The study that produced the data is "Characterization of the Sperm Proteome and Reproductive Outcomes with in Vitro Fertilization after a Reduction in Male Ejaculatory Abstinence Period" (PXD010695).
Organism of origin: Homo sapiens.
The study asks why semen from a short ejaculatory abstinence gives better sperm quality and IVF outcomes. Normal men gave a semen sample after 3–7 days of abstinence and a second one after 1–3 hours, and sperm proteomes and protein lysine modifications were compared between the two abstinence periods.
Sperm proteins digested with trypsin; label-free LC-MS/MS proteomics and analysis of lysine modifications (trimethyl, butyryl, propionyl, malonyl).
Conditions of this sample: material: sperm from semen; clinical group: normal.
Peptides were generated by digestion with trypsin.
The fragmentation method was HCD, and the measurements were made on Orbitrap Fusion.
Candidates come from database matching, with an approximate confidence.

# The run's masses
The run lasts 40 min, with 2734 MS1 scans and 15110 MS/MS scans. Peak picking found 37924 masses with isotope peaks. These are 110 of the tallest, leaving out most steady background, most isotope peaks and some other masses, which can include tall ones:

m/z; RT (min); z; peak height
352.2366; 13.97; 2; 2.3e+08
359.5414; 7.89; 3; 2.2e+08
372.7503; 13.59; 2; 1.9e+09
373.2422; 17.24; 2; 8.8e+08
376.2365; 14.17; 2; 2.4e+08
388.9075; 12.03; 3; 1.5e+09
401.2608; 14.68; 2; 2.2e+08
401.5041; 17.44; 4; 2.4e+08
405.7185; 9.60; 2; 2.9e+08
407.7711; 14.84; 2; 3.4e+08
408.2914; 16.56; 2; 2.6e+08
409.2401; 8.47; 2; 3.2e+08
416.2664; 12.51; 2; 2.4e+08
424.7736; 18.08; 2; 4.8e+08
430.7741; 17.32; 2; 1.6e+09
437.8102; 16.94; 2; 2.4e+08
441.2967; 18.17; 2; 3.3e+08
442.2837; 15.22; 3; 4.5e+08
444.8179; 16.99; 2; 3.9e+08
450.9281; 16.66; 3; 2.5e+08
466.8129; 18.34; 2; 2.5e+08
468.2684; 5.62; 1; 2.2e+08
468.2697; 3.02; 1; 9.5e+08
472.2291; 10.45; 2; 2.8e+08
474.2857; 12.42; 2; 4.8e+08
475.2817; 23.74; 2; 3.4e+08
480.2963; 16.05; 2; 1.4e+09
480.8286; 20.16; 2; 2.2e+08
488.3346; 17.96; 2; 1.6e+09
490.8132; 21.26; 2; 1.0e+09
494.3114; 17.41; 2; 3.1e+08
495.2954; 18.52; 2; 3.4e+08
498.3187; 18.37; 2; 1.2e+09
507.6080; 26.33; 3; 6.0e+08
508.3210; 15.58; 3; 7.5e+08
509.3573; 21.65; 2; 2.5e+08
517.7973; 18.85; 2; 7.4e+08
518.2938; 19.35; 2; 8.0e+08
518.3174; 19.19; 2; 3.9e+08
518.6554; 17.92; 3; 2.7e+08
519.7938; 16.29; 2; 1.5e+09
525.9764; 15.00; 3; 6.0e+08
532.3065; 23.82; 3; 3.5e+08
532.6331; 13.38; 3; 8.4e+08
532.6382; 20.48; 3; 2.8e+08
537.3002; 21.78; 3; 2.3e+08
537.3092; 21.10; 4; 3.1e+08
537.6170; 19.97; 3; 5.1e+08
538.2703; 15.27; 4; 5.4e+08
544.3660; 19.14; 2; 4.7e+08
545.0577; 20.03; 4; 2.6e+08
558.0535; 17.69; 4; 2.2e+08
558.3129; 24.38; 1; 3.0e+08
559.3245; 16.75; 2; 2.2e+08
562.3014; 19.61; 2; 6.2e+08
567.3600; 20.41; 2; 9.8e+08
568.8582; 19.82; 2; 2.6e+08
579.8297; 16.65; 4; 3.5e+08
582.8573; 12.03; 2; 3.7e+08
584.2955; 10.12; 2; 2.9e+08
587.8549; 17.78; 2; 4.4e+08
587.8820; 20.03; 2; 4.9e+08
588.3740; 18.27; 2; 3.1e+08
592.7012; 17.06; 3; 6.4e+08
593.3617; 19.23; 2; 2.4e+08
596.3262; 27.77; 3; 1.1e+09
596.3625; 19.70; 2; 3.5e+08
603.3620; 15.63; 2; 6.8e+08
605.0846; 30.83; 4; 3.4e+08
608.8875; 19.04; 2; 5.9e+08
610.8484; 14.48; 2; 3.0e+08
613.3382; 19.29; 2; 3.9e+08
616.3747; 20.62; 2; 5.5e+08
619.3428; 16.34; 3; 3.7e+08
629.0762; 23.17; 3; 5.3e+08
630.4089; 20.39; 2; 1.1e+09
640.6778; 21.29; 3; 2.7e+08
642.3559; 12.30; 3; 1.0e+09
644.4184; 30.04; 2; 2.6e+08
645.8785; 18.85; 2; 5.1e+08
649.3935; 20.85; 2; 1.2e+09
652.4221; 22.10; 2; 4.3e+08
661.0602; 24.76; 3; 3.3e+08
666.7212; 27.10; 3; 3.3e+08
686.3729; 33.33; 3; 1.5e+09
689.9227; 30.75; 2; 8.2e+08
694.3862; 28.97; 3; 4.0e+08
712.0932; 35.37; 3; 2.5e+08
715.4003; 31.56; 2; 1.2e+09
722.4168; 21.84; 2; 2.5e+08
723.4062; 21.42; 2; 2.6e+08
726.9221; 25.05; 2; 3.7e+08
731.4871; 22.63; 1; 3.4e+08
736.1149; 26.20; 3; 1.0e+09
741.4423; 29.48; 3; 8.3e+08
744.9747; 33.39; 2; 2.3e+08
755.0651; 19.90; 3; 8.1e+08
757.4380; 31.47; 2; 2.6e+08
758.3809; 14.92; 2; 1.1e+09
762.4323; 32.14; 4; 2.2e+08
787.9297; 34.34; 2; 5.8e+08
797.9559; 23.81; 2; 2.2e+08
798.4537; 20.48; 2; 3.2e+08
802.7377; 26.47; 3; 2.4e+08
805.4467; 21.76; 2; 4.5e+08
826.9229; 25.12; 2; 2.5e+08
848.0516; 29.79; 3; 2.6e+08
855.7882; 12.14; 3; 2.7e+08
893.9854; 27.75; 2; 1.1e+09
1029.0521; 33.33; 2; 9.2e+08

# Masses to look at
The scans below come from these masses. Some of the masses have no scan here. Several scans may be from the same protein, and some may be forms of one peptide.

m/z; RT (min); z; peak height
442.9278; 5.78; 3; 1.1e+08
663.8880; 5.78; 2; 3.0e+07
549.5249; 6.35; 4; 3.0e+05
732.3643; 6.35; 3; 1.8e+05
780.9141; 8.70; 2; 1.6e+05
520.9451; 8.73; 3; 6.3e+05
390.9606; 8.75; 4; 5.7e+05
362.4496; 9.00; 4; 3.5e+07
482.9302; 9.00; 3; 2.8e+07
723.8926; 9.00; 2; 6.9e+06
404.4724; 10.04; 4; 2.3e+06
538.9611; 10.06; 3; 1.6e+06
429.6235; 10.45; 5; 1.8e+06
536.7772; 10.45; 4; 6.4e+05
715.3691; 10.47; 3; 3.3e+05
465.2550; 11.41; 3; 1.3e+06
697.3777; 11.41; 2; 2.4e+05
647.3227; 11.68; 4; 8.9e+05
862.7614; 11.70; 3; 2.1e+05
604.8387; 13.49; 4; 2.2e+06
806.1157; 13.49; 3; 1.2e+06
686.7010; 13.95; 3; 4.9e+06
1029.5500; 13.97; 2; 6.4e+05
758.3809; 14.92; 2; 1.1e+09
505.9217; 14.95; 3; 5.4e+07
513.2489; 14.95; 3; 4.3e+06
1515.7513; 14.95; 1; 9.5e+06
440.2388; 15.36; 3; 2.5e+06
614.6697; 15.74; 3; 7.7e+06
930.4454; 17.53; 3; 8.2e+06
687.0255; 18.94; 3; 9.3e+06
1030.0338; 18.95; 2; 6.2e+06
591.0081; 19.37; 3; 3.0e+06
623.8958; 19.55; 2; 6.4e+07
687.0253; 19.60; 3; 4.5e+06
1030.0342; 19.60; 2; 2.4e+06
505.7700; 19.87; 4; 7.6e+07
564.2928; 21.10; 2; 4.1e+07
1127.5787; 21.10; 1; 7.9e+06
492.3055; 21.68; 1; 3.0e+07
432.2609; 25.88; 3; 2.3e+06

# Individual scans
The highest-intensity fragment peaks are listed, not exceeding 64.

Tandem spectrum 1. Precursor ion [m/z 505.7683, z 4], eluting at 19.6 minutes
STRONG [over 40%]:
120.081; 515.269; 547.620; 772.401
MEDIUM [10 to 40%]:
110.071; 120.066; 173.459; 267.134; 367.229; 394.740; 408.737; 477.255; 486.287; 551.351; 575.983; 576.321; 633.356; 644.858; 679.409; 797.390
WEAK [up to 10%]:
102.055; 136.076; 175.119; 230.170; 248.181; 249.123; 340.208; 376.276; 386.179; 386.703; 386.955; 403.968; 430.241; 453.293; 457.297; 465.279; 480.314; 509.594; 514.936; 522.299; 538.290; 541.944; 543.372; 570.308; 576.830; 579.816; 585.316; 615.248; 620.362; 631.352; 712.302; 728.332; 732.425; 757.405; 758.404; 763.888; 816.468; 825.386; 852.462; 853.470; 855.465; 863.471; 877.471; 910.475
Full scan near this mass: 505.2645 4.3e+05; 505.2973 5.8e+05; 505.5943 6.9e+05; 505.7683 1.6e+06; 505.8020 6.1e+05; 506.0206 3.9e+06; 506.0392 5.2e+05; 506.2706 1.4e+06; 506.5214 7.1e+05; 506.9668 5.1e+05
First choice: [+229.1629]-HLAQHLNN[+0.9840]DRNPLFT, probability 65%; [+229.1629]-HLAQHLNNDRN[+0.9840]PLFT, probability 20%; [+229.1629]-HLAQHLN[+0.9840]NDRNPLFT, probability 10%
Source protein: Semenogelin-1 (SEMG1, P04279)
Labelled peaks for the leading candidate: 102.055: y1-H2O, 110.071: immonium H, 120.066: y1, 120.081: immonium F, 230.170: whole tag, 249.123: y2-H2O, 267.134: y2, 340.208: b4(2+), 367.229: b1, 386.179: internal DRN, 408.737: b5(2+), 465.279: b6(2+), 477.255: b10(3+), 480.314: b2, 515.269: b11(3+), 522.299: b7(2+), 547.620: b12(3+), 551.351: b3, 579.816: b8(2+), 585.316: b13(3+), 679.409: b4, 763.888: b11-NH3(2+), 772.401: b11(2+), 816.468: b5, 877.471: b13(2+)

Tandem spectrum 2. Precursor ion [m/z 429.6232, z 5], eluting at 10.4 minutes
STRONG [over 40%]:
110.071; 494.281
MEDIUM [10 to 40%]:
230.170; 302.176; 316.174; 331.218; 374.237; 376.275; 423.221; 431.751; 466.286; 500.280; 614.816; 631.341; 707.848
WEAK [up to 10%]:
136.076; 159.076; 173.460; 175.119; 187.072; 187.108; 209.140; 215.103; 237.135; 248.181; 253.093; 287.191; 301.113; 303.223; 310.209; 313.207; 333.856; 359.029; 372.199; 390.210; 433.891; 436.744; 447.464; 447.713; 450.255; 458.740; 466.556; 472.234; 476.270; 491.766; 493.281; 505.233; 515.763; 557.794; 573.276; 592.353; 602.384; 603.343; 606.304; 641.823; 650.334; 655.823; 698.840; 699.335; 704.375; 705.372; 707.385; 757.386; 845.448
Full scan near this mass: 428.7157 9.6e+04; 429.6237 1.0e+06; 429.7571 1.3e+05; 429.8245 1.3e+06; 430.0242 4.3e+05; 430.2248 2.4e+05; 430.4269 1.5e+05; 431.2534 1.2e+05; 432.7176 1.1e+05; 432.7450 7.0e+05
First choice: [+229.1629]-TYHVDANDHDQSRK[+229.1629], probability 99%
Source protein: Semenogelin-1 (SEMG1, P04279)
Labelled peaks: 110.071: immonium H, 136.076: immonium Y, 159.076: internal DA-CO, 187.072: internal DA, 187.108: internal VD-CO, 209.140: internal HV-CO, 215.103: internal VD, 230.170: whole tag, 237.135: internal HV, 253.093: internal DH, 301.113: internal DAN, 303.223: a1, 310.209: y3(2+), 316.174: b3(2+), 331.218: b1, 333.856: y6(3+), 372.199: y7(3+), 374.237: y4(2+), 376.275: y1, 423.221: b5(2+), 431.751: y5(2+), 433.891: y9(3+), 458.740: b6(2+), 466.286: a2, 472.234: y10(3+), 476.270: b2-H2O, 491.766: y6-NH3(2+), 494.281: b2, 500.280: y6(2+), 515.763: b7(2+), 557.794: y7(2+), 573.276: b8(2+), 602.384: y3-NH3, 603.343: a3, 606.304: y8-NH3(2+), 614.816: y8(2+), 631.341: b3, 641.823: y9-NH3(2+), 650.334: y9(2+), 698.840: y10-H2O(2+), 699.335: y10-NH3(2+), 707.848: y10(2+), 757.386: y11(2+)

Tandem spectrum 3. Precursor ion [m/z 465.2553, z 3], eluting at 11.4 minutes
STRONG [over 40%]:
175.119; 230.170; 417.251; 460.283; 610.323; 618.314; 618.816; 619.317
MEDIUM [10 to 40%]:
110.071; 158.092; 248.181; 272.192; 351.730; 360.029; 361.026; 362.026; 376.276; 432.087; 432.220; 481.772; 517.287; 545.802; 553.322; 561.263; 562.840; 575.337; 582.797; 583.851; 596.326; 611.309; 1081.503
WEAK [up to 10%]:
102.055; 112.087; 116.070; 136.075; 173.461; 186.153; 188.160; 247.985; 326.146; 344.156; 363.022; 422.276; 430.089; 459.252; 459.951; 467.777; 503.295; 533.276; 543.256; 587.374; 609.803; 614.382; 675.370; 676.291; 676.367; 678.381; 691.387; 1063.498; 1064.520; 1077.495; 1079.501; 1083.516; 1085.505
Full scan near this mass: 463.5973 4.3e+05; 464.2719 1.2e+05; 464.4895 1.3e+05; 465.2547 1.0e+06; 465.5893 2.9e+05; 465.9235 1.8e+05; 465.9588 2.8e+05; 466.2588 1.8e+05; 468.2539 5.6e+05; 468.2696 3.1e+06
First choice: [+229.1629]-MK[+229.1629]DEAGER, probability 99%
Source protein: Polyamine-modulated factor 1-binding protein 1 (PMFBP1, Q8TBY8)
Labelled peaks: 102.055: immonium E, 112.087: immonium R-NH3, 158.092: y1-NH3, 175.119: y1, 230.170: whole tag, 344.156: y3-NH3, 417.251: b3(2+), 432.220: y4, 459.252: parent-H2O(3+), 481.772: b4(2+), 517.287: b5(2+), 543.256: y5-H2O, 545.802: b6(2+), 561.263: y5, 610.323: b7(2+), 676.291: y6

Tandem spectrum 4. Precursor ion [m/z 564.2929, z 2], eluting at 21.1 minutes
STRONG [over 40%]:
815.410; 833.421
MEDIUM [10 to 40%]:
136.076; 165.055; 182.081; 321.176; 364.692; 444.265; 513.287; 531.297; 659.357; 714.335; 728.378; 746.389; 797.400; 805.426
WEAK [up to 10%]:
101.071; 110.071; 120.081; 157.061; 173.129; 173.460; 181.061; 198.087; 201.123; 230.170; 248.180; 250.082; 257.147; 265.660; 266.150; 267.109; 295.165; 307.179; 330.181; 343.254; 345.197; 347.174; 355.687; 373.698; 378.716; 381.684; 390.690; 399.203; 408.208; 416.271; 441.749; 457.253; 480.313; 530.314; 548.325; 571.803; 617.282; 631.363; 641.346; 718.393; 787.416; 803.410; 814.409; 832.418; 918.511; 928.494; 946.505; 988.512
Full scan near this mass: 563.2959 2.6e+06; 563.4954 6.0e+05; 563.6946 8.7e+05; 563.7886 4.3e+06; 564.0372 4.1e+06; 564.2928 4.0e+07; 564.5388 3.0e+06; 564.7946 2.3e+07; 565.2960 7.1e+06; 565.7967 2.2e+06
First choice: [+229.1629]-DVSQSSIY, probability 99%
Source protein: Semenogelin-1 (SEMG1, P04279)
Labelled peaks: 101.071: immonium Q, 136.076: immonium Y, 173.129: internal SI-CO, 182.081: y1, 201.123: internal SI, 230.170: whole tag, 295.165: y2, 345.197: b1, 416.271: a2, 444.265: b2, 513.287: b3-H2O, 531.297: b3, 631.363: a4, 641.346: b4-H2O, 659.357: b4, 718.393: a5, 728.378: b5-H2O, 746.389: b5, 805.426: a6, 815.410: b6-H2O, 833.421: b6, 918.511: a7, 928.494: b7-H2O, 946.505: b7

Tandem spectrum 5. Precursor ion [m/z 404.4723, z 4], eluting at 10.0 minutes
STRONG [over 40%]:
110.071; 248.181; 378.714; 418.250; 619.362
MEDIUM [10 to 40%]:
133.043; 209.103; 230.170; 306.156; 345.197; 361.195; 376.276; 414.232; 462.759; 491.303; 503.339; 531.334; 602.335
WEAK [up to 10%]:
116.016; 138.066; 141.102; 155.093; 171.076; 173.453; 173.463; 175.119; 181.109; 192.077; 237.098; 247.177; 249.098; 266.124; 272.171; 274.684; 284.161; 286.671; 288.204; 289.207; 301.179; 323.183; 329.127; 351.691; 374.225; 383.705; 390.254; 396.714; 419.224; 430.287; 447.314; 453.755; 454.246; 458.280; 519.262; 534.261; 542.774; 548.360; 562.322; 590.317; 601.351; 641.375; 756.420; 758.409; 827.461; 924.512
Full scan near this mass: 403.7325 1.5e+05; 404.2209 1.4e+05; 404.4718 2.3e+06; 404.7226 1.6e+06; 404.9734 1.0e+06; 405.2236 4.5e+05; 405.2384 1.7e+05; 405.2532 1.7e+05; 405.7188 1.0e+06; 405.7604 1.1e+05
First choice: [+229.1629]-TSLC[+57.0215]PAHQDK[+229.1629], probability 99%
Source protein: Semenogelin-1 (SEMG1, P04279)
Labelled peaks: 110.071: immonium H, 133.043: immonium C(cam), 181.109: internal AH-CO, 209.103: internal AH, 230.170: whole tag, 266.124: internal HQ, 301.179: y3-H2O(2+), 306.156: internal PAH, 329.127: internal C[+57.0215]PA, 376.276: y1, 378.714: y4(2+), 390.254: a2, 414.232: y5(2+), 418.250: b2, 453.755: y6-H2O(2+), 454.246: y6-NH3(2+), 462.759: y6(2+), 491.303: y2, 503.339: a3, 531.334: b3, 534.261: y7-NH3(2+), 542.774: y7(2+), 590.317: y8-H2O(2+), 601.351: y3-H2O, 602.335: y3-NH3, 619.362: y3, 756.420: y4, 827.461: y5, 924.512: y6

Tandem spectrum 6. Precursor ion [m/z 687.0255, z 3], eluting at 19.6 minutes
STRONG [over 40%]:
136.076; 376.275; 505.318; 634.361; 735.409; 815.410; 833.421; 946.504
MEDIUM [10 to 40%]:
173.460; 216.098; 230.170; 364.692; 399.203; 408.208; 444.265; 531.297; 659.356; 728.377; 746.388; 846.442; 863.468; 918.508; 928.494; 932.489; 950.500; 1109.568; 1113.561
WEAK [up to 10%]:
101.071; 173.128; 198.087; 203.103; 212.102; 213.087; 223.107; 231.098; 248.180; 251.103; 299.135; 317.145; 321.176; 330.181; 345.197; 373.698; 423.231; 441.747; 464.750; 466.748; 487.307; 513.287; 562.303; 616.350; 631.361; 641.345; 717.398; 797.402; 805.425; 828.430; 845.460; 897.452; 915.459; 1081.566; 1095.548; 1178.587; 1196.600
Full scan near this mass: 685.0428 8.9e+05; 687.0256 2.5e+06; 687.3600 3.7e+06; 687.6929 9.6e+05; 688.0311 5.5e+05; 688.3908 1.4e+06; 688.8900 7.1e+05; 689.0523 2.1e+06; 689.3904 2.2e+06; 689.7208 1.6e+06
Compared with scan 4, the neutral mass is about 931.48 Da heavier. The peaks in common include scan 4's b1, b2, b3, b4, b5, b6 and b7. Moved by the same mass: that scan's y1 to 1113.561 (y7 here).
First choice: [+229.1629]-DVSQSSIYSQTEEK[+229.1629], probability 99%
Source protein: Semenogelin-1 (SEMG1, P04279)
Labelled peaks: 101.071: immonium Q, 136.076: immonium Y, 198.087: internal SQ-H2O, 203.103: internal TE-CO, 213.087: internal TE-H2O, 216.098: internal SQ, 223.107: internal YS-CO, 230.170: whole tag, 231.098: internal TE, 251.103: internal YS, 299.135: internal SQT-H2O, 317.145: internal SQT, 345.197: b1, 376.275: y1, 423.231: y5-H2O(2+), 444.265: b2, 466.748: y6-H2O(2+), 487.307: y2-H2O, 505.318: y2, 513.287: b3-H2O, 531.297: b3, 616.350: y3-H2O, 631.361: a4, 634.361: y3, 641.345: b4-H2O, 659.356: b4, 717.398: y4-H2O, 728.377: b5-H2O, 735.409: y4, 746.388: b5, 805.425: a6, 815.410: b6-H2O, 833.421: b6, 845.460: y5-H2O, 846.442: y5-NH3, 863.468: y5, 918.508: a7, 928.494: b7-H2O, 932.489: y6-H2O, 946.504: b7, 950.500: y6, 1081.566: a8, 1095.548: y7-H2O, 1109.568: b8, 1113.561: y7, 1178.587: b9-H2O, 1196.600: b9

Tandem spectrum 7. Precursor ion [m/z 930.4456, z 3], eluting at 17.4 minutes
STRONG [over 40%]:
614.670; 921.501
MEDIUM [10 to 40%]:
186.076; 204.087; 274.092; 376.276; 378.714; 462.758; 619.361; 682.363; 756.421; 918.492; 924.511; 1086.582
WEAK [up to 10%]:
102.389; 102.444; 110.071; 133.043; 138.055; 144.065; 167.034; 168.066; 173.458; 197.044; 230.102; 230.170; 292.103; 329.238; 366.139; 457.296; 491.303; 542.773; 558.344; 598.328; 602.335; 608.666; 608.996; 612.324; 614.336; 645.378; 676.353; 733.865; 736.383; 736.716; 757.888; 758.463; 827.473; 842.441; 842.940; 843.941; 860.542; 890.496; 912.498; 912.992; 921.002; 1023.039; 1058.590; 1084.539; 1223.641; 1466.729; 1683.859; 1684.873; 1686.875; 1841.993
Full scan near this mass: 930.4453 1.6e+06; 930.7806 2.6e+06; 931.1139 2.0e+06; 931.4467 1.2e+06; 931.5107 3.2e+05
First choice: [+229.1629]-VQTSLC[+57.0215]PAHQDK[+229.1629] with O-linked sugar of composition HexNAc1Hex1NeuAc2 (+947.323 Da); the site is not settled, probability 90%
Source protein: Semenogelin-1 (SEMG1, P04279)
Labelled peaks: 110.071: immonium H, 133.043: immonium C(cam), 138.055: oxonium HexNAc fragment, 144.065: oxonium HexNAc fragment, 168.066: oxonium HexNAc-2H2O, 186.076: oxonium HexNAc-H2O, 204.087: oxonium HexNAc, 230.170: whole tag, 274.092: oxonium NeuAc-H2O, 292.103: oxonium NeuAc, 329.238: b1, 366.139: oxonium HexHexNAc, 376.276: y1, 378.714: y4(2+), 457.296: b2, 462.758: y6(2+), 491.303: y2, 542.773: y7(2+), 558.344: b3, 602.335: y3-NH3, 612.324: b9(2+), 614.670: Y0(3+), 619.361: y3, 645.378: b4, 676.353: b10(2+), 682.363: Y1(3+), 733.865: b11(2+), 756.421: y4, 758.463: b5, 890.496: a6, 918.492: b6, 921.501: Y0(2+), 924.511: y6, 1023.039: Y1(2+), 1058.590: a8, 1084.539: y7, 1086.582: b8, 1223.641: b9, 1466.729: b11, 1841.993: Y0

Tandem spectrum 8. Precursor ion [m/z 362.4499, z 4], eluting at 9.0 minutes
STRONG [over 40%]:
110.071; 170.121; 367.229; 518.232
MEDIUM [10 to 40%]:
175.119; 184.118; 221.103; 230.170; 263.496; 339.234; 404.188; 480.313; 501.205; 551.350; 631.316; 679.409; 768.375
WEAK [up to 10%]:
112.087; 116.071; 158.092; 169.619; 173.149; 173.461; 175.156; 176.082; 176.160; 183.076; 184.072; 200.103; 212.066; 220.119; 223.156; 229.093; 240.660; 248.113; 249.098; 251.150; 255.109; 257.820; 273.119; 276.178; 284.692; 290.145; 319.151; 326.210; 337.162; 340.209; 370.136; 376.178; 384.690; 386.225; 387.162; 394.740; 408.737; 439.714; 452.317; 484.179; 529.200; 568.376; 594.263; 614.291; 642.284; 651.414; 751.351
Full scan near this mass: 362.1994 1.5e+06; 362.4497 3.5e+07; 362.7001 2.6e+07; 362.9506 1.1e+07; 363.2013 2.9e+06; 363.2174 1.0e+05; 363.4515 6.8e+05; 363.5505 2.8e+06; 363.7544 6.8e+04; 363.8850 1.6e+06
First choice: [+229.1629]-HLAQHLNNDR, probability 99%
Source protein: Semenogelin-1 (SEMG1, P04279)
Labelled peaks: 110.071: immonium H, 112.087: immonium R-NH3, 158.092: y1-NH3, 175.119: y1, 184.118: b1(2+), 200.103: internal AQ, 223.156: internal HL-CO, 229.093: internal NN, 230.170: whole tag, 240.660: b2(2+), 251.150: internal HL, 273.119: y2-NH3, 276.178: b3(2+), 290.145: y2, 337.162: internal AQH, 339.234: a1, 340.209: b4(2+), 367.229: b1, 376.178: y6-NH3(2+), 384.690: y6(2+), 387.162: y3-NH3, 404.188: y3, 408.737: b5(2+), 439.714: y7-H2O(2+), 452.317: a2, 480.313: b2, 501.205: y4-NH3, 518.232: y4, 551.350: b3, 614.291: y5-NH3, 631.316: y5, 651.414: a4, 679.409: b4, 751.351: y6-NH3, 768.375: y6

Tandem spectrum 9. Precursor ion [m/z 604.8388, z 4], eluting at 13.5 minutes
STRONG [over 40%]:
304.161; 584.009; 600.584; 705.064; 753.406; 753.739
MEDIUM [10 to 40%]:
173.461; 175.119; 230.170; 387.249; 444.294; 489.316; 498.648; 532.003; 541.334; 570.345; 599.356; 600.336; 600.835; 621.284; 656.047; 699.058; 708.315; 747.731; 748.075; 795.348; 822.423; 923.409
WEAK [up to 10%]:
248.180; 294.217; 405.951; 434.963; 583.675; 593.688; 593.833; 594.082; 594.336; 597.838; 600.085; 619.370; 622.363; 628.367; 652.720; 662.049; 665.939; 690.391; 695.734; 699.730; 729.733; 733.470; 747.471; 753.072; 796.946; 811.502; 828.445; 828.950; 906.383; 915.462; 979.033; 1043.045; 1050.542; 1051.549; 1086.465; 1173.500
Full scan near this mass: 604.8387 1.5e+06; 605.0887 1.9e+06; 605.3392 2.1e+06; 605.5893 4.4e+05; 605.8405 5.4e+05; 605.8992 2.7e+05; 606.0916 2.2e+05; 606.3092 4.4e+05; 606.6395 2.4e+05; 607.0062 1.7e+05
First choice: [+229.1629]-K[+229.1629]AN[+0.9840]K[+229.1629]ISYQSSSTEER, probability 98%
Source protein: Semenogelin-1 (SEMG1, P04279)
Labelled peaks: 175.119: y1, 230.170: whole tag, 294.217: b1(2+), 304.161: y2, 387.249: b3(2+), 444.294: b6(3+), 498.648: b7(3+), 541.334: b8(3+), 570.345: b9(3+), 599.356: b10(3+), 600.336: parent-H2O(4+), 600.584: parent-NH3(4+), 600.835: parent-NH3(4+)+i, 621.284: y5, 628.367: b11(3+), 662.049: b12(3+), 665.939: b6(2+), 705.064: b13(3+), 708.315: y6, 747.471: b7(2+), 748.075: b14(3+), 795.348: y7, 811.502: b8(2+), 822.423: y12(2+), 906.383: y8-NH3, 915.462: y14(2+), 923.409: y8, 1086.465: y9, 1173.500: y10

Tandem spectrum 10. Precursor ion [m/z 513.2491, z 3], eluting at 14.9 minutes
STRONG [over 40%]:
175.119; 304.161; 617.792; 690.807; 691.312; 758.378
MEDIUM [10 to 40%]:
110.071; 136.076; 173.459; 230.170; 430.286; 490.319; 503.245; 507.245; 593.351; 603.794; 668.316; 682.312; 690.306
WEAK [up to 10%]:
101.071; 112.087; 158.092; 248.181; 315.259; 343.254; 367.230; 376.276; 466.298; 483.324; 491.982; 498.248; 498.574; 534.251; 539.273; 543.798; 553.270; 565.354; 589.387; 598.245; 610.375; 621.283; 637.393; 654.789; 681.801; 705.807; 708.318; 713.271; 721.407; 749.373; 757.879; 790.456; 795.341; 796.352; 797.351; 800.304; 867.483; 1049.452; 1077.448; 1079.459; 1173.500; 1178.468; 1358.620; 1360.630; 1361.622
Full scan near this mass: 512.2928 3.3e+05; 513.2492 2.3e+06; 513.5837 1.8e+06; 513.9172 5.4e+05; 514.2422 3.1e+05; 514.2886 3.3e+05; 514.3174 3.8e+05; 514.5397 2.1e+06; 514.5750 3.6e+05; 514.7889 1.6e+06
First choice: no confident match

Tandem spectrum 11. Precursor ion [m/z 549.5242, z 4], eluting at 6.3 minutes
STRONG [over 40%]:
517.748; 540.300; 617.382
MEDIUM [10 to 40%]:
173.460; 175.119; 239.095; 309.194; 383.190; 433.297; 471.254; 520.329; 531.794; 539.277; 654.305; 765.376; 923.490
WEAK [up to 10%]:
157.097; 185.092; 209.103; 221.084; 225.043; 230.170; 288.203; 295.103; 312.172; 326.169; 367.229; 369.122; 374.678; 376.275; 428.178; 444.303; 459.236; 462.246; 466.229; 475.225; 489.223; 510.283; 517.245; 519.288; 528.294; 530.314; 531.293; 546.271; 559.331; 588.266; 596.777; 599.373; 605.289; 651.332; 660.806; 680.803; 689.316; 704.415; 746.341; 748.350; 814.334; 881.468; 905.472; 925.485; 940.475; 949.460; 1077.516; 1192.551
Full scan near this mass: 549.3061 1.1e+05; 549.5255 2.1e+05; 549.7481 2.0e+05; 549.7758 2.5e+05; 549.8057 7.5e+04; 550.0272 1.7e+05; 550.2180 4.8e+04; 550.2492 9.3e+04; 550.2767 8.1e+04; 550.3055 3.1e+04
First choice: AHRGTQNPSQDQGNSPSGK[+229.1629], probability 99%
Source protein: Semenogelin-1 (SEMG1, P04279)
Labelled peaks: 209.103: b2, 230.170: whole tag, 309.194: y4(2+), 326.169: b6(2+), 374.678: b7-NH3(2+), 376.275: y1, 383.190: b7(2+), 428.178: internal PSQD, 433.297: y2, 466.229: b9-H2O(2+), 520.329: y3, 588.266: b17(3+), 596.777: b11(2+), 599.373: y4-H2O, 617.382: y4, 651.332: b6, 660.806: b12(2+), 680.803: b13-NH3(2+), 689.316: b13(2+), 704.415: y5, 746.341: b14(2+), 748.350: b7-NH3, 765.376: b7, 949.460: b9, 1077.516: b10, 1192.551: b11

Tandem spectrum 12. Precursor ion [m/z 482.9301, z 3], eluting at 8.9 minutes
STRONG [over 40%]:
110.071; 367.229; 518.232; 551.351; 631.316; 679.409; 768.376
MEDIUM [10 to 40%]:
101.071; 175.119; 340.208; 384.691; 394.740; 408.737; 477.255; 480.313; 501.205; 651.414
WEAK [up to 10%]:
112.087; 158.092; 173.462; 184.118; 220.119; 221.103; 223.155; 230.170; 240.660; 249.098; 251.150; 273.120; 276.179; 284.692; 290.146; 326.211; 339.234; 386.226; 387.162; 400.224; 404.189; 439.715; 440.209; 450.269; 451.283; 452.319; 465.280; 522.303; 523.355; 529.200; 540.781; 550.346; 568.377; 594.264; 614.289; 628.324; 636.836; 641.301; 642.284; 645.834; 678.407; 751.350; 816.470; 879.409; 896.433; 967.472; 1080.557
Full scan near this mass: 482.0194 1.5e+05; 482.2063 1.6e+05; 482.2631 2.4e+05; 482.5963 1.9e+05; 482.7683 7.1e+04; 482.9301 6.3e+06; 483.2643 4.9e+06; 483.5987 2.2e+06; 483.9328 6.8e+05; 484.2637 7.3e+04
The same neutral mass as scan 8, in a different charge state and at about the same time. The peaks in common include that scan's b5(2+), y1, y2, y3, y4, y5, y6 and y6(2+).
First choice: [+229.1629]-HLAQHLNNDR, probability 99%
Source protein: Semenogelin-1 (SEMG1, P04279)
Labelled peaks: 101.071: immonium Q, 110.071: immonium H, 112.087: immonium R-NH3, 158.092: y1-NH3, 175.119: y1, 184.118: b1(2+), 223.155: internal HL-CO, 230.170: whole tag, 240.660: b2(2+), 251.150: internal HL, 273.120: y2-NH3, 276.179: b3(2+), 290.146: y2, 339.234: a1, 340.208: b4(2+), 367.229: b1, 384.691: y6(2+), 387.162: y3-NH3, 400.224: b5-NH3(2+), 404.189: y3, 408.737: b5(2+), 439.715: y7-H2O(2+), 440.209: y7-NH3(2+), 452.319: a2, 465.280: b6(2+), 477.255: parent-NH3(3+), 480.313: b2, 501.205: y4-NH3, 518.232: y4, 522.303: b7(2+), 523.355: a3, 540.781: y9(2+), 551.351: b3, 614.289: y5-NH3, 628.324: b9-NH3(2+), 631.316: y5, 636.836: b9(2+), 651.414: a4, 679.409: b4, 751.350: y6-NH3, 768.376: y6, 816.470: b5, 879.409: y7-NH3, 896.433: y7, 967.472: y8, 1080.557: y9

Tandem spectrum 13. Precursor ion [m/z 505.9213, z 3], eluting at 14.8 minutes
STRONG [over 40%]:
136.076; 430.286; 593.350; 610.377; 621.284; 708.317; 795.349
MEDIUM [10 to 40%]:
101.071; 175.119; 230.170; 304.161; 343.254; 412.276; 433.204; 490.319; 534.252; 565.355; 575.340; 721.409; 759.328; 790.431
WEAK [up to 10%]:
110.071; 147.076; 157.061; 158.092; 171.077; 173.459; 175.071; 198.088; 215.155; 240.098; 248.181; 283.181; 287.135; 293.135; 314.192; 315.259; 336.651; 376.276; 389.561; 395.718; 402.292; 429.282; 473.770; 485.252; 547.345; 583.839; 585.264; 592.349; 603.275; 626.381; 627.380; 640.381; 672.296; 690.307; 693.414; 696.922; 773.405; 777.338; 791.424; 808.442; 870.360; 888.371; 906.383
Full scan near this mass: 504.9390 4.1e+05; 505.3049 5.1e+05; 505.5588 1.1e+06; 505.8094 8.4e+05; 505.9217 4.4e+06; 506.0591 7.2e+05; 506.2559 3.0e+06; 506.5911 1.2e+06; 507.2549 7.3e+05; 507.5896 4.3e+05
Compared with scan 9, this peptide measures about 900.58 Da lighter. Shared peaks include scan 9's y1, y2, y5, y6 and y7.
First choice: [+229.1629]-ISYQSSSTEER, probability 99%
Source protein: Semenogelin-1 (SEMG1, P04279) (or a close relative)
Labelled peaks: 101.071: immonium Q, 136.076: immonium Y, 147.076: internal SS-CO, 157.061: internal SS-H2O, 158.092: y1-NH3, 175.071: internal SS, 175.119: y1, 230.170: whole tag, 287.135: y2-NH3, 304.161: y2, 315.259: a1, 343.254: b1, 402.292: a2, 412.276: b2-H2O, 430.286: b2, 433.204: y3, 534.252: y4, 565.355: a3, 575.340: b3-H2O, 593.350: b3, 603.275: y5-H2O, 621.284: y5, 690.307: y6-H2O, 693.414: a4, 708.317: y6, 721.409: b4, 777.338: y7-H2O, 790.431: b5-H2O, 795.349: y7, 808.442: b5, 906.383: y8-NH3

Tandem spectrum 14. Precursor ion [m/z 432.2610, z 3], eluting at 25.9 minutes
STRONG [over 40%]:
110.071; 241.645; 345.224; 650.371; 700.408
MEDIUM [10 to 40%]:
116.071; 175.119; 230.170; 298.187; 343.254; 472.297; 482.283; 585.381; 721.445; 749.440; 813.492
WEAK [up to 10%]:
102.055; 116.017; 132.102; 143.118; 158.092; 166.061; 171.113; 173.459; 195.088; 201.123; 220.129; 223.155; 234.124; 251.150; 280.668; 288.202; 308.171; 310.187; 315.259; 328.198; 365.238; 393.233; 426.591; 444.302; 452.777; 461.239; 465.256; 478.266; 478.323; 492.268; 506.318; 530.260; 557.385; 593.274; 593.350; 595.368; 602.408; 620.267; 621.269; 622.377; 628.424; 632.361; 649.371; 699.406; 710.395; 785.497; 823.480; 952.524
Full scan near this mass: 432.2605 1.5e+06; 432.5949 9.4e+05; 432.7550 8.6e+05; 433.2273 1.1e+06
First choice: [+229.1629]-LELDLHGLR, probability 99%
Source protein: Polyamine-modulated factor 1-binding protein 1 (PMFBP1, Q8TBY8)
Labelled peaks: 102.055: immonium E, 110.071: immonium H, 143.118: internal GL-CO, 158.092: y1-NH3, 171.113: internal GL, 175.119: y1, 195.088: internal HG, 223.155: internal LH-CO, 230.170: whole tag, 241.645: y4(2+), 251.150: internal LH, 288.202: y2, 298.187: y5(2+), 308.171: internal LHG, 315.259: a1, 328.198: y3-NH3, 343.254: b1, 345.224: y3, 444.302: a2, 465.256: y4-NH3, 472.297: b2, 482.283: y4, 557.385: a3, 585.381: b3, 595.368: y5, 700.408: b4, 710.395: y6, 785.497: a5, 813.492: b5, 823.480: y7, 952.524: y8

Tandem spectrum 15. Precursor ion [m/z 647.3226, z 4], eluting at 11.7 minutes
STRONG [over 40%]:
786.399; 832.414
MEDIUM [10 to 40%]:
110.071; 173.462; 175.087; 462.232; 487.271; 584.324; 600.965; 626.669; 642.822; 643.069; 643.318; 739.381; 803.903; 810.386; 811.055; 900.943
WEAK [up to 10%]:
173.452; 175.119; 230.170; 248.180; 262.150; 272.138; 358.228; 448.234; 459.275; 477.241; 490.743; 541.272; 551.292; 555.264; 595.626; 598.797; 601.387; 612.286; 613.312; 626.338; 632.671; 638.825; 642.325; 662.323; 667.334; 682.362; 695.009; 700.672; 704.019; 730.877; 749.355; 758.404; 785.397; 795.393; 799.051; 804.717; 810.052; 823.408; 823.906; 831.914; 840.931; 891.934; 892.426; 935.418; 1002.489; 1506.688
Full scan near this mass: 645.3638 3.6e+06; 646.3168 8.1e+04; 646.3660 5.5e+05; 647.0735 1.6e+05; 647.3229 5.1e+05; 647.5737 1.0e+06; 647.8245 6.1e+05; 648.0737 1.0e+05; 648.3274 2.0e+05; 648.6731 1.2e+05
First choice: [+229.1629]-QEPW[+15.9949]HGENAK[+229.1629]GESGQSTNR, probability 85%; anything else, probability 15%
Source protein: Semenogelin-1 (SEMG1, P04279)
Labelled peaks: 110.071: immonium H, 175.119: y1, 230.170: whole tag, 272.138: y2-NH3, 358.228: b1, 459.275: a2, 462.232: b5(2+), 477.241: y4, 487.271: b2, 490.743: b6(2+), 551.292: b10(3+), 555.264: b7(2+), 584.324: b3, 600.965: y15(3+), 612.286: b8(2+), 613.312: b12(3+), 642.325: b13(3+), 642.822: parent-H2O(4+), 643.069: parent-NH3(4+), 643.318: parent-NH3(4+)+i, 662.323: y6, 682.362: y11(2+), 700.672: y17(3+), 704.019: b15(3+), 739.381: y12(2+), 749.355: y7, 758.404: a4, 786.399: b4, 795.393: y13-NH3(2+), 803.903: y13(2+), 804.717: b18(3+), 823.408: y14-H2O(2+), 823.906: y14-NH3(2+), 832.414: y14(2+), 891.934: y15-H2O(2+), 892.426: y15-NH3(2+), 900.943: y15(2+), 935.418: y9

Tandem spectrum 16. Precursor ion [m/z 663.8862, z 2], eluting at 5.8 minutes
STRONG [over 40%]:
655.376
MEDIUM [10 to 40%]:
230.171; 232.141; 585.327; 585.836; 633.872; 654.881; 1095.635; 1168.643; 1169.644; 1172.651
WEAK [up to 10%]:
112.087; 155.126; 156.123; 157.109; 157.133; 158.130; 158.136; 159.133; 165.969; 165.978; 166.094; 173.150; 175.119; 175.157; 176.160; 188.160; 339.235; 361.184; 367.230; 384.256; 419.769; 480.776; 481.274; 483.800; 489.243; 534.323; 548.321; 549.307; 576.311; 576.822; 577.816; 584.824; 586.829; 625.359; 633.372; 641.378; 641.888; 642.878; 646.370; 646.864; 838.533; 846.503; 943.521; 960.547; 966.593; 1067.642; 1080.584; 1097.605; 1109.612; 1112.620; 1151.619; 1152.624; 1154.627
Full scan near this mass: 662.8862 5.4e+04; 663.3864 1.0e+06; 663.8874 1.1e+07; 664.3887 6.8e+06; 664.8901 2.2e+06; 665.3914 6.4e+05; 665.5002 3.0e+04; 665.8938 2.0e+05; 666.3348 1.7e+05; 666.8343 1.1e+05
First choice: [+229.1629]-HNK[+229.1629]QEGR, probability 99%
Source protein: Semenogelin-1 (SEMG1, P04279)
Labelled peaks: 112.087: immonium R-NH3, 157.109: y1-H2O, 175.119: y1, 230.171: whole tag, 232.141: y2, 339.235: a1, 361.184: y3, 367.230: b1, 480.776: y6(2+), 481.274: b2, 483.800: b4(2+), 489.243: y4, 548.321: b5(2+), 654.881: parent-H2O(2+), 655.376: parent-NH3(2+), 838.533: b3, 846.503: y5, 943.521: y6-NH3, 960.547: y6, 966.593: b4, 1067.642: a5, 1095.635: b5

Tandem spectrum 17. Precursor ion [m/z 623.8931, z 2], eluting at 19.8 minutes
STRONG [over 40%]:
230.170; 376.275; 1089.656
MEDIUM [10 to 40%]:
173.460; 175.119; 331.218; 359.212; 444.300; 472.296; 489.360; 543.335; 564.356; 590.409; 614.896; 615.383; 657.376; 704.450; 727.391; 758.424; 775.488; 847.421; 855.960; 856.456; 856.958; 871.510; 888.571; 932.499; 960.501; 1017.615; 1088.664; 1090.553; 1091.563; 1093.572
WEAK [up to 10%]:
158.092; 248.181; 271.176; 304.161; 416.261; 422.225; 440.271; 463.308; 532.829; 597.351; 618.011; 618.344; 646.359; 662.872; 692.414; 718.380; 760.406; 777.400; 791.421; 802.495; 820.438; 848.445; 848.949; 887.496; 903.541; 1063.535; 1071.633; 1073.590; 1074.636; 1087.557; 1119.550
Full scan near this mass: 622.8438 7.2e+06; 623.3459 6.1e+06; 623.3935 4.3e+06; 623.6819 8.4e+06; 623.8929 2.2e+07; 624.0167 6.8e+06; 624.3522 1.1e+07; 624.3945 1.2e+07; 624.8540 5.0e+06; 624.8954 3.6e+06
First choice: [+229.1629]-ELANTIK[+229.1629], probability 99%
Source protein: Protein S100-A12 (S100A12, P80511)
Labelled peaks: 230.170: whole tag, 331.218: a1, 359.212: b1, 376.275: y1, 444.300: a2, 472.296: b2, 489.360: y2, 543.335: b3, 590.409: y3, 615.383: parent-NH3(2+), 657.376: b4, 704.450: y4, 758.424: b5, 775.488: y5, 871.510: b6, 888.571: y6
Apparently also in the isolation window: [+229.1629]-EVSTNTAMIQTSK[+229.1629] [z=3] - 463.308: y2, 564.356: y3, 646.359: b4, 692.414: y4, 760.406: b5, 1063.535: b8

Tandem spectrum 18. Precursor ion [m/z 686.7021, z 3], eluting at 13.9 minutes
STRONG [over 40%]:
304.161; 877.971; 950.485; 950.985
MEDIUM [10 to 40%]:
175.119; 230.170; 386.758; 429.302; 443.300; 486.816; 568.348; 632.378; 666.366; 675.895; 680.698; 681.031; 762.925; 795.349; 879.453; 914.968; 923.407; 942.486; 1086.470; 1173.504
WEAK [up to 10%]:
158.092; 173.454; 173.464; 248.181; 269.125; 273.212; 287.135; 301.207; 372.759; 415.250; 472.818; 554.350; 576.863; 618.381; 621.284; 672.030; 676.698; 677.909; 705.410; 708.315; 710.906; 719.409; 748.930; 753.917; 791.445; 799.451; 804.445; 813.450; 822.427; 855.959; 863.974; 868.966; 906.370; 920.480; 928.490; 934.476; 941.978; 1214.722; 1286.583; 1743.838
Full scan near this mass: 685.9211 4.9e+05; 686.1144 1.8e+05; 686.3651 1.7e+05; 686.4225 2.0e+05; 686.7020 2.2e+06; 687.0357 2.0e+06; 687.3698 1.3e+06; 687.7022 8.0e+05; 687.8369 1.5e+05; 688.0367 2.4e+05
Against scan 13, the neutral mass is about 542.34 Da heavier. The peaks in common include scan 13's y1, y2, y5, y6 and y7.
First choice: [+229.1629]-ANK[+229.1629]ISYQSSSTEER, probability 99%
Source protein: Semenogelin-1 (SEMG1, P04279)
Labelled peaks: 158.092: y1-NH3, 175.119: y1, 230.170: whole tag, 273.212: a1, 287.135: y2-NH3, 301.207: b1, 304.161: y2, 386.758: b3(2+), 415.250: b2, 443.300: b4(2+), 486.816: b5(2+), 568.348: b6(2+), 621.284: y5, 632.378: b7(2+), 675.895: b8(2+), 680.698: parent-H2O(3+), 681.031: parent-NH3(3+), 708.315: y6, 719.409: b9(2+), 753.917: b10-H2O(2+), 762.925: b10(2+), 795.349: y7, 804.445: b11-H2O(2+), 813.450: b11(2+), 822.427: y12(2+), 868.966: b12-H2O(2+), 877.971: b12(2+), 879.453: y13(2+), 923.407: y8, 942.486: b13(2+), 1086.470: y9, 1173.504: y10, 1286.583: y11

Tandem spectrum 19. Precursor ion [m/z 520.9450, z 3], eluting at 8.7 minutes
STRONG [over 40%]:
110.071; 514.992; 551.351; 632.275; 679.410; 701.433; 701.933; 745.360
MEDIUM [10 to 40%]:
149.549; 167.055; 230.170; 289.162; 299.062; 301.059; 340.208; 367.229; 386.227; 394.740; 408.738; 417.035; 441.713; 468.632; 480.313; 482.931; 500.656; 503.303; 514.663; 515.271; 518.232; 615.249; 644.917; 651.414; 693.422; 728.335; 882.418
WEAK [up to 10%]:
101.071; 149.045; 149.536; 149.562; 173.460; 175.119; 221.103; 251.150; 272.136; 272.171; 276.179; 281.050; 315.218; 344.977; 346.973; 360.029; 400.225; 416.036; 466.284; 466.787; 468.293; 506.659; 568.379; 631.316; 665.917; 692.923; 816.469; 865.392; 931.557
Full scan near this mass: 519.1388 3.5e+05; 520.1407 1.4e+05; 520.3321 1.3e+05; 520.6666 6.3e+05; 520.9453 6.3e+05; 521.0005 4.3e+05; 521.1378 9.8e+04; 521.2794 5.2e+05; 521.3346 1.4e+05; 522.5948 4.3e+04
Relative to scan 8, this peptide measures about 114.04 Da heavier. Shared peaks include that scan's b1, b2, b3, b3(2+), b4, b4(2+) and b5(2+). Moved by the same mass: scan 8's y1 to 289.162 (y2 here), y3 to 518.232 (y4 here), y4 to 632.275 (y5 here), y5 to 745.360 (y6 here), y6 to 882.418 (y7 here).
First choice: [+229.1629]-HLAQHLNNDRN, probability 99%
Source protein: Semenogelin-1 (SEMG1, P04279)
Labelled peaks: 101.071: immonium Q, 110.071: immonium H, 230.170: whole tag, 251.150: internal HL, 272.136: y2-NH3, 276.179: b3(2+), 289.162: y2, 340.208: b4(2+), 367.229: b1, 400.225: b5-NH3(2+), 408.738: b5(2+), 441.713: y7(2+), 480.313: b2, 515.271: parent-NH3(3+), 518.232: y4, 551.351: b3, 615.249: y5-NH3, 632.275: y5, 651.414: a4, 679.410: b4, 728.335: y6-NH3, 745.360: y6, 816.469: b5, 865.392: y7-NH3, 882.418: y7

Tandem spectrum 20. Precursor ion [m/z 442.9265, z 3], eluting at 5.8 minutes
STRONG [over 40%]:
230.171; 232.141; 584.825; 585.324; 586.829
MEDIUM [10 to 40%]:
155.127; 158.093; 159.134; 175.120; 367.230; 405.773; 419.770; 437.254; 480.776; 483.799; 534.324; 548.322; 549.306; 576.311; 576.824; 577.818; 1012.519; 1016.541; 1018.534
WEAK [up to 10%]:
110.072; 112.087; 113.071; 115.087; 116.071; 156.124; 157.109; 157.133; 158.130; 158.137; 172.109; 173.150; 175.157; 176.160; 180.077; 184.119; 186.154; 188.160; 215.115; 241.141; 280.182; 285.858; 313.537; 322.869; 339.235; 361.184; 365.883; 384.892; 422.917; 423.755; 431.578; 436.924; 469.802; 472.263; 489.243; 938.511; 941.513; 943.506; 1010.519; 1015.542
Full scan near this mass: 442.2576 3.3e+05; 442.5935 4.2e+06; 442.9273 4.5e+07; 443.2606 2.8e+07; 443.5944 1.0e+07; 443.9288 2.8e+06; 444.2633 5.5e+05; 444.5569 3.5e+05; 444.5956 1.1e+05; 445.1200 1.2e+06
The same neutral mass as scan 16, at another charge and at about the same time. Shared peaks include that scan's b1, b4(2+), b5(2+), y1, y2, y3, y4 and y6(2+).
First choice: [+229.1629]-HNK[+229.1629]QEGR, probability 99%
Source protein: Semenogelin-1 (SEMG1, P04279)
Labelled peaks: 110.072: immonium H, 112.087: immonium R-NH3, 157.109: y1-H2O, 158.093: y1-NH3, 175.120: y1, 184.119: b1(2+), 215.115: y2-NH3, 230.171: whole tag, 232.141: y2, 241.141: b2(2+), 339.235: a1, 361.184: y3, 367.230: b1, 419.770: b3(2+), 423.755: y5(2+), 436.924: parent-H2O(3+), 437.254: parent-NH3(3+), 472.263: y6-NH3(2+), 480.776: y6(2+), 483.799: b4(2+), 489.243: y4, 548.322: b5(2+)

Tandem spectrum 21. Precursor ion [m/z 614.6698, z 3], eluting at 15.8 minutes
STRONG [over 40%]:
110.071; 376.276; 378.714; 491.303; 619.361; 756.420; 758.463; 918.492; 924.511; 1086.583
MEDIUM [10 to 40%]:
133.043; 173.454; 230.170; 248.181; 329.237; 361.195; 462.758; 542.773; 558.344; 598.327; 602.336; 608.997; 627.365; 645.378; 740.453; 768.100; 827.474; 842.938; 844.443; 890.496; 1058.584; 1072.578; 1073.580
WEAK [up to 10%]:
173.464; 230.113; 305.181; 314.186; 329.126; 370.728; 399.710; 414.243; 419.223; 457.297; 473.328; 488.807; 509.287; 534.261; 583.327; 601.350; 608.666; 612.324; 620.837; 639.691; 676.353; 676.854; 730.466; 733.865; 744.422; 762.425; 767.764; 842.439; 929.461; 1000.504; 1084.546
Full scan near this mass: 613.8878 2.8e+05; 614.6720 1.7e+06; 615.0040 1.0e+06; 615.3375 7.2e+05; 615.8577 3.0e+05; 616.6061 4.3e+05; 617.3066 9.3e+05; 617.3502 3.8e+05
Compared with scan 5, this peptide measures about 227.13 Da heavier. Shared peaks include scan 5's y1, y2, y3, y4, y4(2+), y6, y6(2+) and y7(2+). Moved by the same mass: scan 5's b2 to 645.378 (b4 here), b3 to 758.463 (b5 here).
First choice: [+229.1629]-VQTSLC[+57.0215]PAHQDK[+229.1629], probability 99%
Source protein: Semenogelin-1 (SEMG1, P04279)
Labelled peaks: 110.071: immonium H, 133.043: immonium C(cam), 230.113: internal QT, 230.170: whole tag, 329.126: internal C[+57.0215]PA, 329.237: b1, 376.276: y1, 378.714: y4(2+), 457.297: b2, 462.758: y6(2+), 491.303: y2, 534.261: y7-NH3(2+), 542.773: y7(2+), 558.344: b3, 601.350: y3-H2O, 602.336: y3-NH3, 608.666: parent-H2O(3+), 608.997: parent-NH3(3+), 612.324: b9(2+), 619.361: y3, 627.365: b4-H2O, 645.378: b4, 676.353: b10(2+), 676.854: b10(2+)+i, 730.466: a5, 733.865: b11(2+), 740.453: b5-H2O, 756.420: y4, 758.463: b5, 890.496: a6, 918.492: b6, 924.511: y6, 1058.584: a8, 1084.546: y7, 1086.583: b8

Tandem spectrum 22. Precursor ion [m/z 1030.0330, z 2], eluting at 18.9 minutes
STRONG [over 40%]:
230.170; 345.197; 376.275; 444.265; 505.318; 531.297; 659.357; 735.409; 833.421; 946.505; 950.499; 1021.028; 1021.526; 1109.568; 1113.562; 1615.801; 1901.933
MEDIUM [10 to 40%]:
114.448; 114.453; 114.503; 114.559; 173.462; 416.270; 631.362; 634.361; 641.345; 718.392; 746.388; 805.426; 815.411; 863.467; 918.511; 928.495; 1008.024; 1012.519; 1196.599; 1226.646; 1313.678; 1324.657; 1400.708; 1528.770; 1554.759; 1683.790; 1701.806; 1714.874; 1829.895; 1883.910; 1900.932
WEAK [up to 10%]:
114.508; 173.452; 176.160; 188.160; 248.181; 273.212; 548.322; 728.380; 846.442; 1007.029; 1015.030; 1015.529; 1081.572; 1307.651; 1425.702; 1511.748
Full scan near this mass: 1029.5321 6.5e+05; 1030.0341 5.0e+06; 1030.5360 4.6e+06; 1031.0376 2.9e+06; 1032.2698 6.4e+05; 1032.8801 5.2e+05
The same neutral mass as scan 6, at another charge. The peaks in common include scan 6's b9, y1, y2, y3, y4, y5, y6 and y7.
First choice: [+229.1629]-DVSQSSIYSQTEEK[+229.1629], probability 99%
Source protein: Semenogelin-1 (SEMG1, P04279)
Labelled peaks: 230.170: whole tag, 345.197: b1, 376.275: y1, 416.270: a2, 444.265: b2, 505.318: y2, 531.297: b3, 631.362: a4, 634.361: y3, 641.345: b4-H2O, 659.357: b4, 718.392: a5, 728.380: b5-H2O, 735.409: y4, 746.388: b5, 805.426: a6, 815.411: b6-H2O, 833.421: b6, 846.442: y5-NH3, 863.467: y5, 918.511: a7, 928.495: b7-H2O, 946.505: b7, 950.499: y6, 1021.028: parent-H2O(2+), 1021.526: parent-NH3(2+), 1081.572: a8, 1109.568: b8, 1113.562: y7, 1196.599: b9, 1226.646: y8, 1313.678: y9, 1324.657: b10, 1400.708: y10, 1425.702: b11, 1511.748: y11-NH3, 1528.770: y11, 1554.759: b12, 1615.801: y12, 1683.790: b13, 1714.874: y13

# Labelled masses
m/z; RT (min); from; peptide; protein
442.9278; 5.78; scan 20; [+229.1629]-HNK[+229.1629]QEGR; SEMG1
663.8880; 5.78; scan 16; [+229.1629]-HNK[+229.1629]QEGR; SEMG1
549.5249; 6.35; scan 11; AHRGTQNPSQDQGNSPSGK[+229.1629]; SEMG1
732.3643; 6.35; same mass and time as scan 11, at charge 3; AHRGTQNPSQDQGNSPSGK[+229.1629]; SEMG1
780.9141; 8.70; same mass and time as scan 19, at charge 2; [+229.1629]-HLAQHLNNDRN; SEMG1
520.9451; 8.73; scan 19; [+229.1629]-HLAQHLNNDRN; SEMG1
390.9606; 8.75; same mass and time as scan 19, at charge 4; [+229.1629]-HLAQHLNNDRN; SEMG1
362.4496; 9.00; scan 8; [+229.1629]-HLAQHLNNDR; SEMG1
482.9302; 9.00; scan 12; [+229.1629]-HLAQHLNNDR; SEMG1
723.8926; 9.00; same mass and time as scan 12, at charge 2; [+229.1629]-HLAQHLNNDR; SEMG1
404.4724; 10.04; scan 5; [+229.1629]-TSLC[+57.0215]PAHQDK[+229.1629]; SEMG1
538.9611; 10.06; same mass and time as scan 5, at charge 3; [+229.1629]-TSLC[+57.0215]PAHQDK[+229.1629]; SEMG1
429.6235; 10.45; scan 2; [+229.1629]-TYHVDANDHDQSRK[+229.1629]; SEMG1
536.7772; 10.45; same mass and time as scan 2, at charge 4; [+229.1629]-TYHVDANDHDQSRK[+229.1629]; SEMG1
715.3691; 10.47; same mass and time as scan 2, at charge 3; [+229.1629]-TYHVDANDHDQSRK[+229.1629]; SEMG1
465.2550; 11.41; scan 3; [+229.1629]-MK[+229.1629]DEAGER; PMFBP1
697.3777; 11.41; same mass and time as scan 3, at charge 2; [+229.1629]-MK[+229.1629]DEAGER; PMFBP1
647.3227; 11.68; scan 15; [+229.1629]-QEPW[+15.9949]HGENAK[+229.1629]GESGQSTNR; SEMG1
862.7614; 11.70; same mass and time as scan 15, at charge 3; [+229.1629]-QEPW[+15.9949]HGENAK[+229.1629]GESGQSTNR; SEMG1
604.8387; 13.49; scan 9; [+229.1629]-K[+229.1629]AN[+0.9840]K[+229.1629]ISYQSSSTEER; SEMG1
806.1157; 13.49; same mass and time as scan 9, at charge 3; [+229.1629]-K[+229.1629]AN[+0.9840]K[+229.1629]ISYQSSSTEER; SEMG1
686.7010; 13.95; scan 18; [+229.1629]-ANK[+229.1629]ISYQSSSTEER; SEMG1
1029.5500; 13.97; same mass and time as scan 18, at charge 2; [+229.1629]-ANK[+229.1629]ISYQSSSTEER; SEMG1
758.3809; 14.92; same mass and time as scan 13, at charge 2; [+229.1629]-ISYQSSSTEER; SEMG1 (or a close relative)
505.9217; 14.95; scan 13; [+229.1629]-ISYQSSSTEER; SEMG1 (or a close relative)
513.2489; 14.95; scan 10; unknown; -
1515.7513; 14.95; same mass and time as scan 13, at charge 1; [+229.1629]-ISYQSSSTEER; SEMG1 (or a close relative)
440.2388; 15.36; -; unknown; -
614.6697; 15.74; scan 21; [+229.1629]-VQTSLC[+57.0215]PAHQDK[+229.1629]; SEMG1
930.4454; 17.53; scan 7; [+229.1629]-VQTSLC[+57.0215]PAHQDK[+229.1629] and O-linked sugar of composition HexNAc1Hex1NeuAc2 (+947.323 Da), position not fixed by the fragments; SEMG1
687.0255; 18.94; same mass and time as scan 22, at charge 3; [+229.1629]-DVSQSSIYSQTEEK[+229.1629]; SEMG1
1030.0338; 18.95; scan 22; [+229.1629]-DVSQSSIYSQTEEK[+229.1629]; SEMG1
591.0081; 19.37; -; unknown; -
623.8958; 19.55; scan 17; [+229.1629]-ELANTIK[+229.1629]; S100A12
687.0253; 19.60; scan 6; [+229.1629]-DVSQSSIYSQTEEK[+229.1629]; SEMG1
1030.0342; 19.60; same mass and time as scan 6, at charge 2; [+229.1629]-DVSQSSIYSQTEEK[+229.1629]; SEMG1
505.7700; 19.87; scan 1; [+229.1629]-HLAQHLNN[+0.9840]DRNPLFT (site uncertain); SEMG1
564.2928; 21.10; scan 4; [+229.1629]-DVSQSSIY; SEMG1
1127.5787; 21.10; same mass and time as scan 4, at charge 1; [+229.1629]-DVSQSSIY; SEMG1
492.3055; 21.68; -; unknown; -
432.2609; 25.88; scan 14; [+229.1629]-LELDLHGLR; PMFBP1

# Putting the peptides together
- Scans 1, 2, 4, 5, 6, 7, 8, 9, 11, 12, 13, 15, 16, 18, 19, 20, 21 and 22: 14 peptides of Semenogelin-1 (SEMG1, P04279). These scans cover residues 68-81, 108-114, 135-153, 234-245, 282-296, 308-321, 395-413 and 448-462 of its 462 residues. 1 of the peptides could also come from a close relative.
- Scans 3 and 14: 2 peptides of Polyamine-modulated factor 1-binding protein 1 (PMFBP1, Q8TBY8). These scans cover residues 1-8 and 353-361 of its 1007 residues.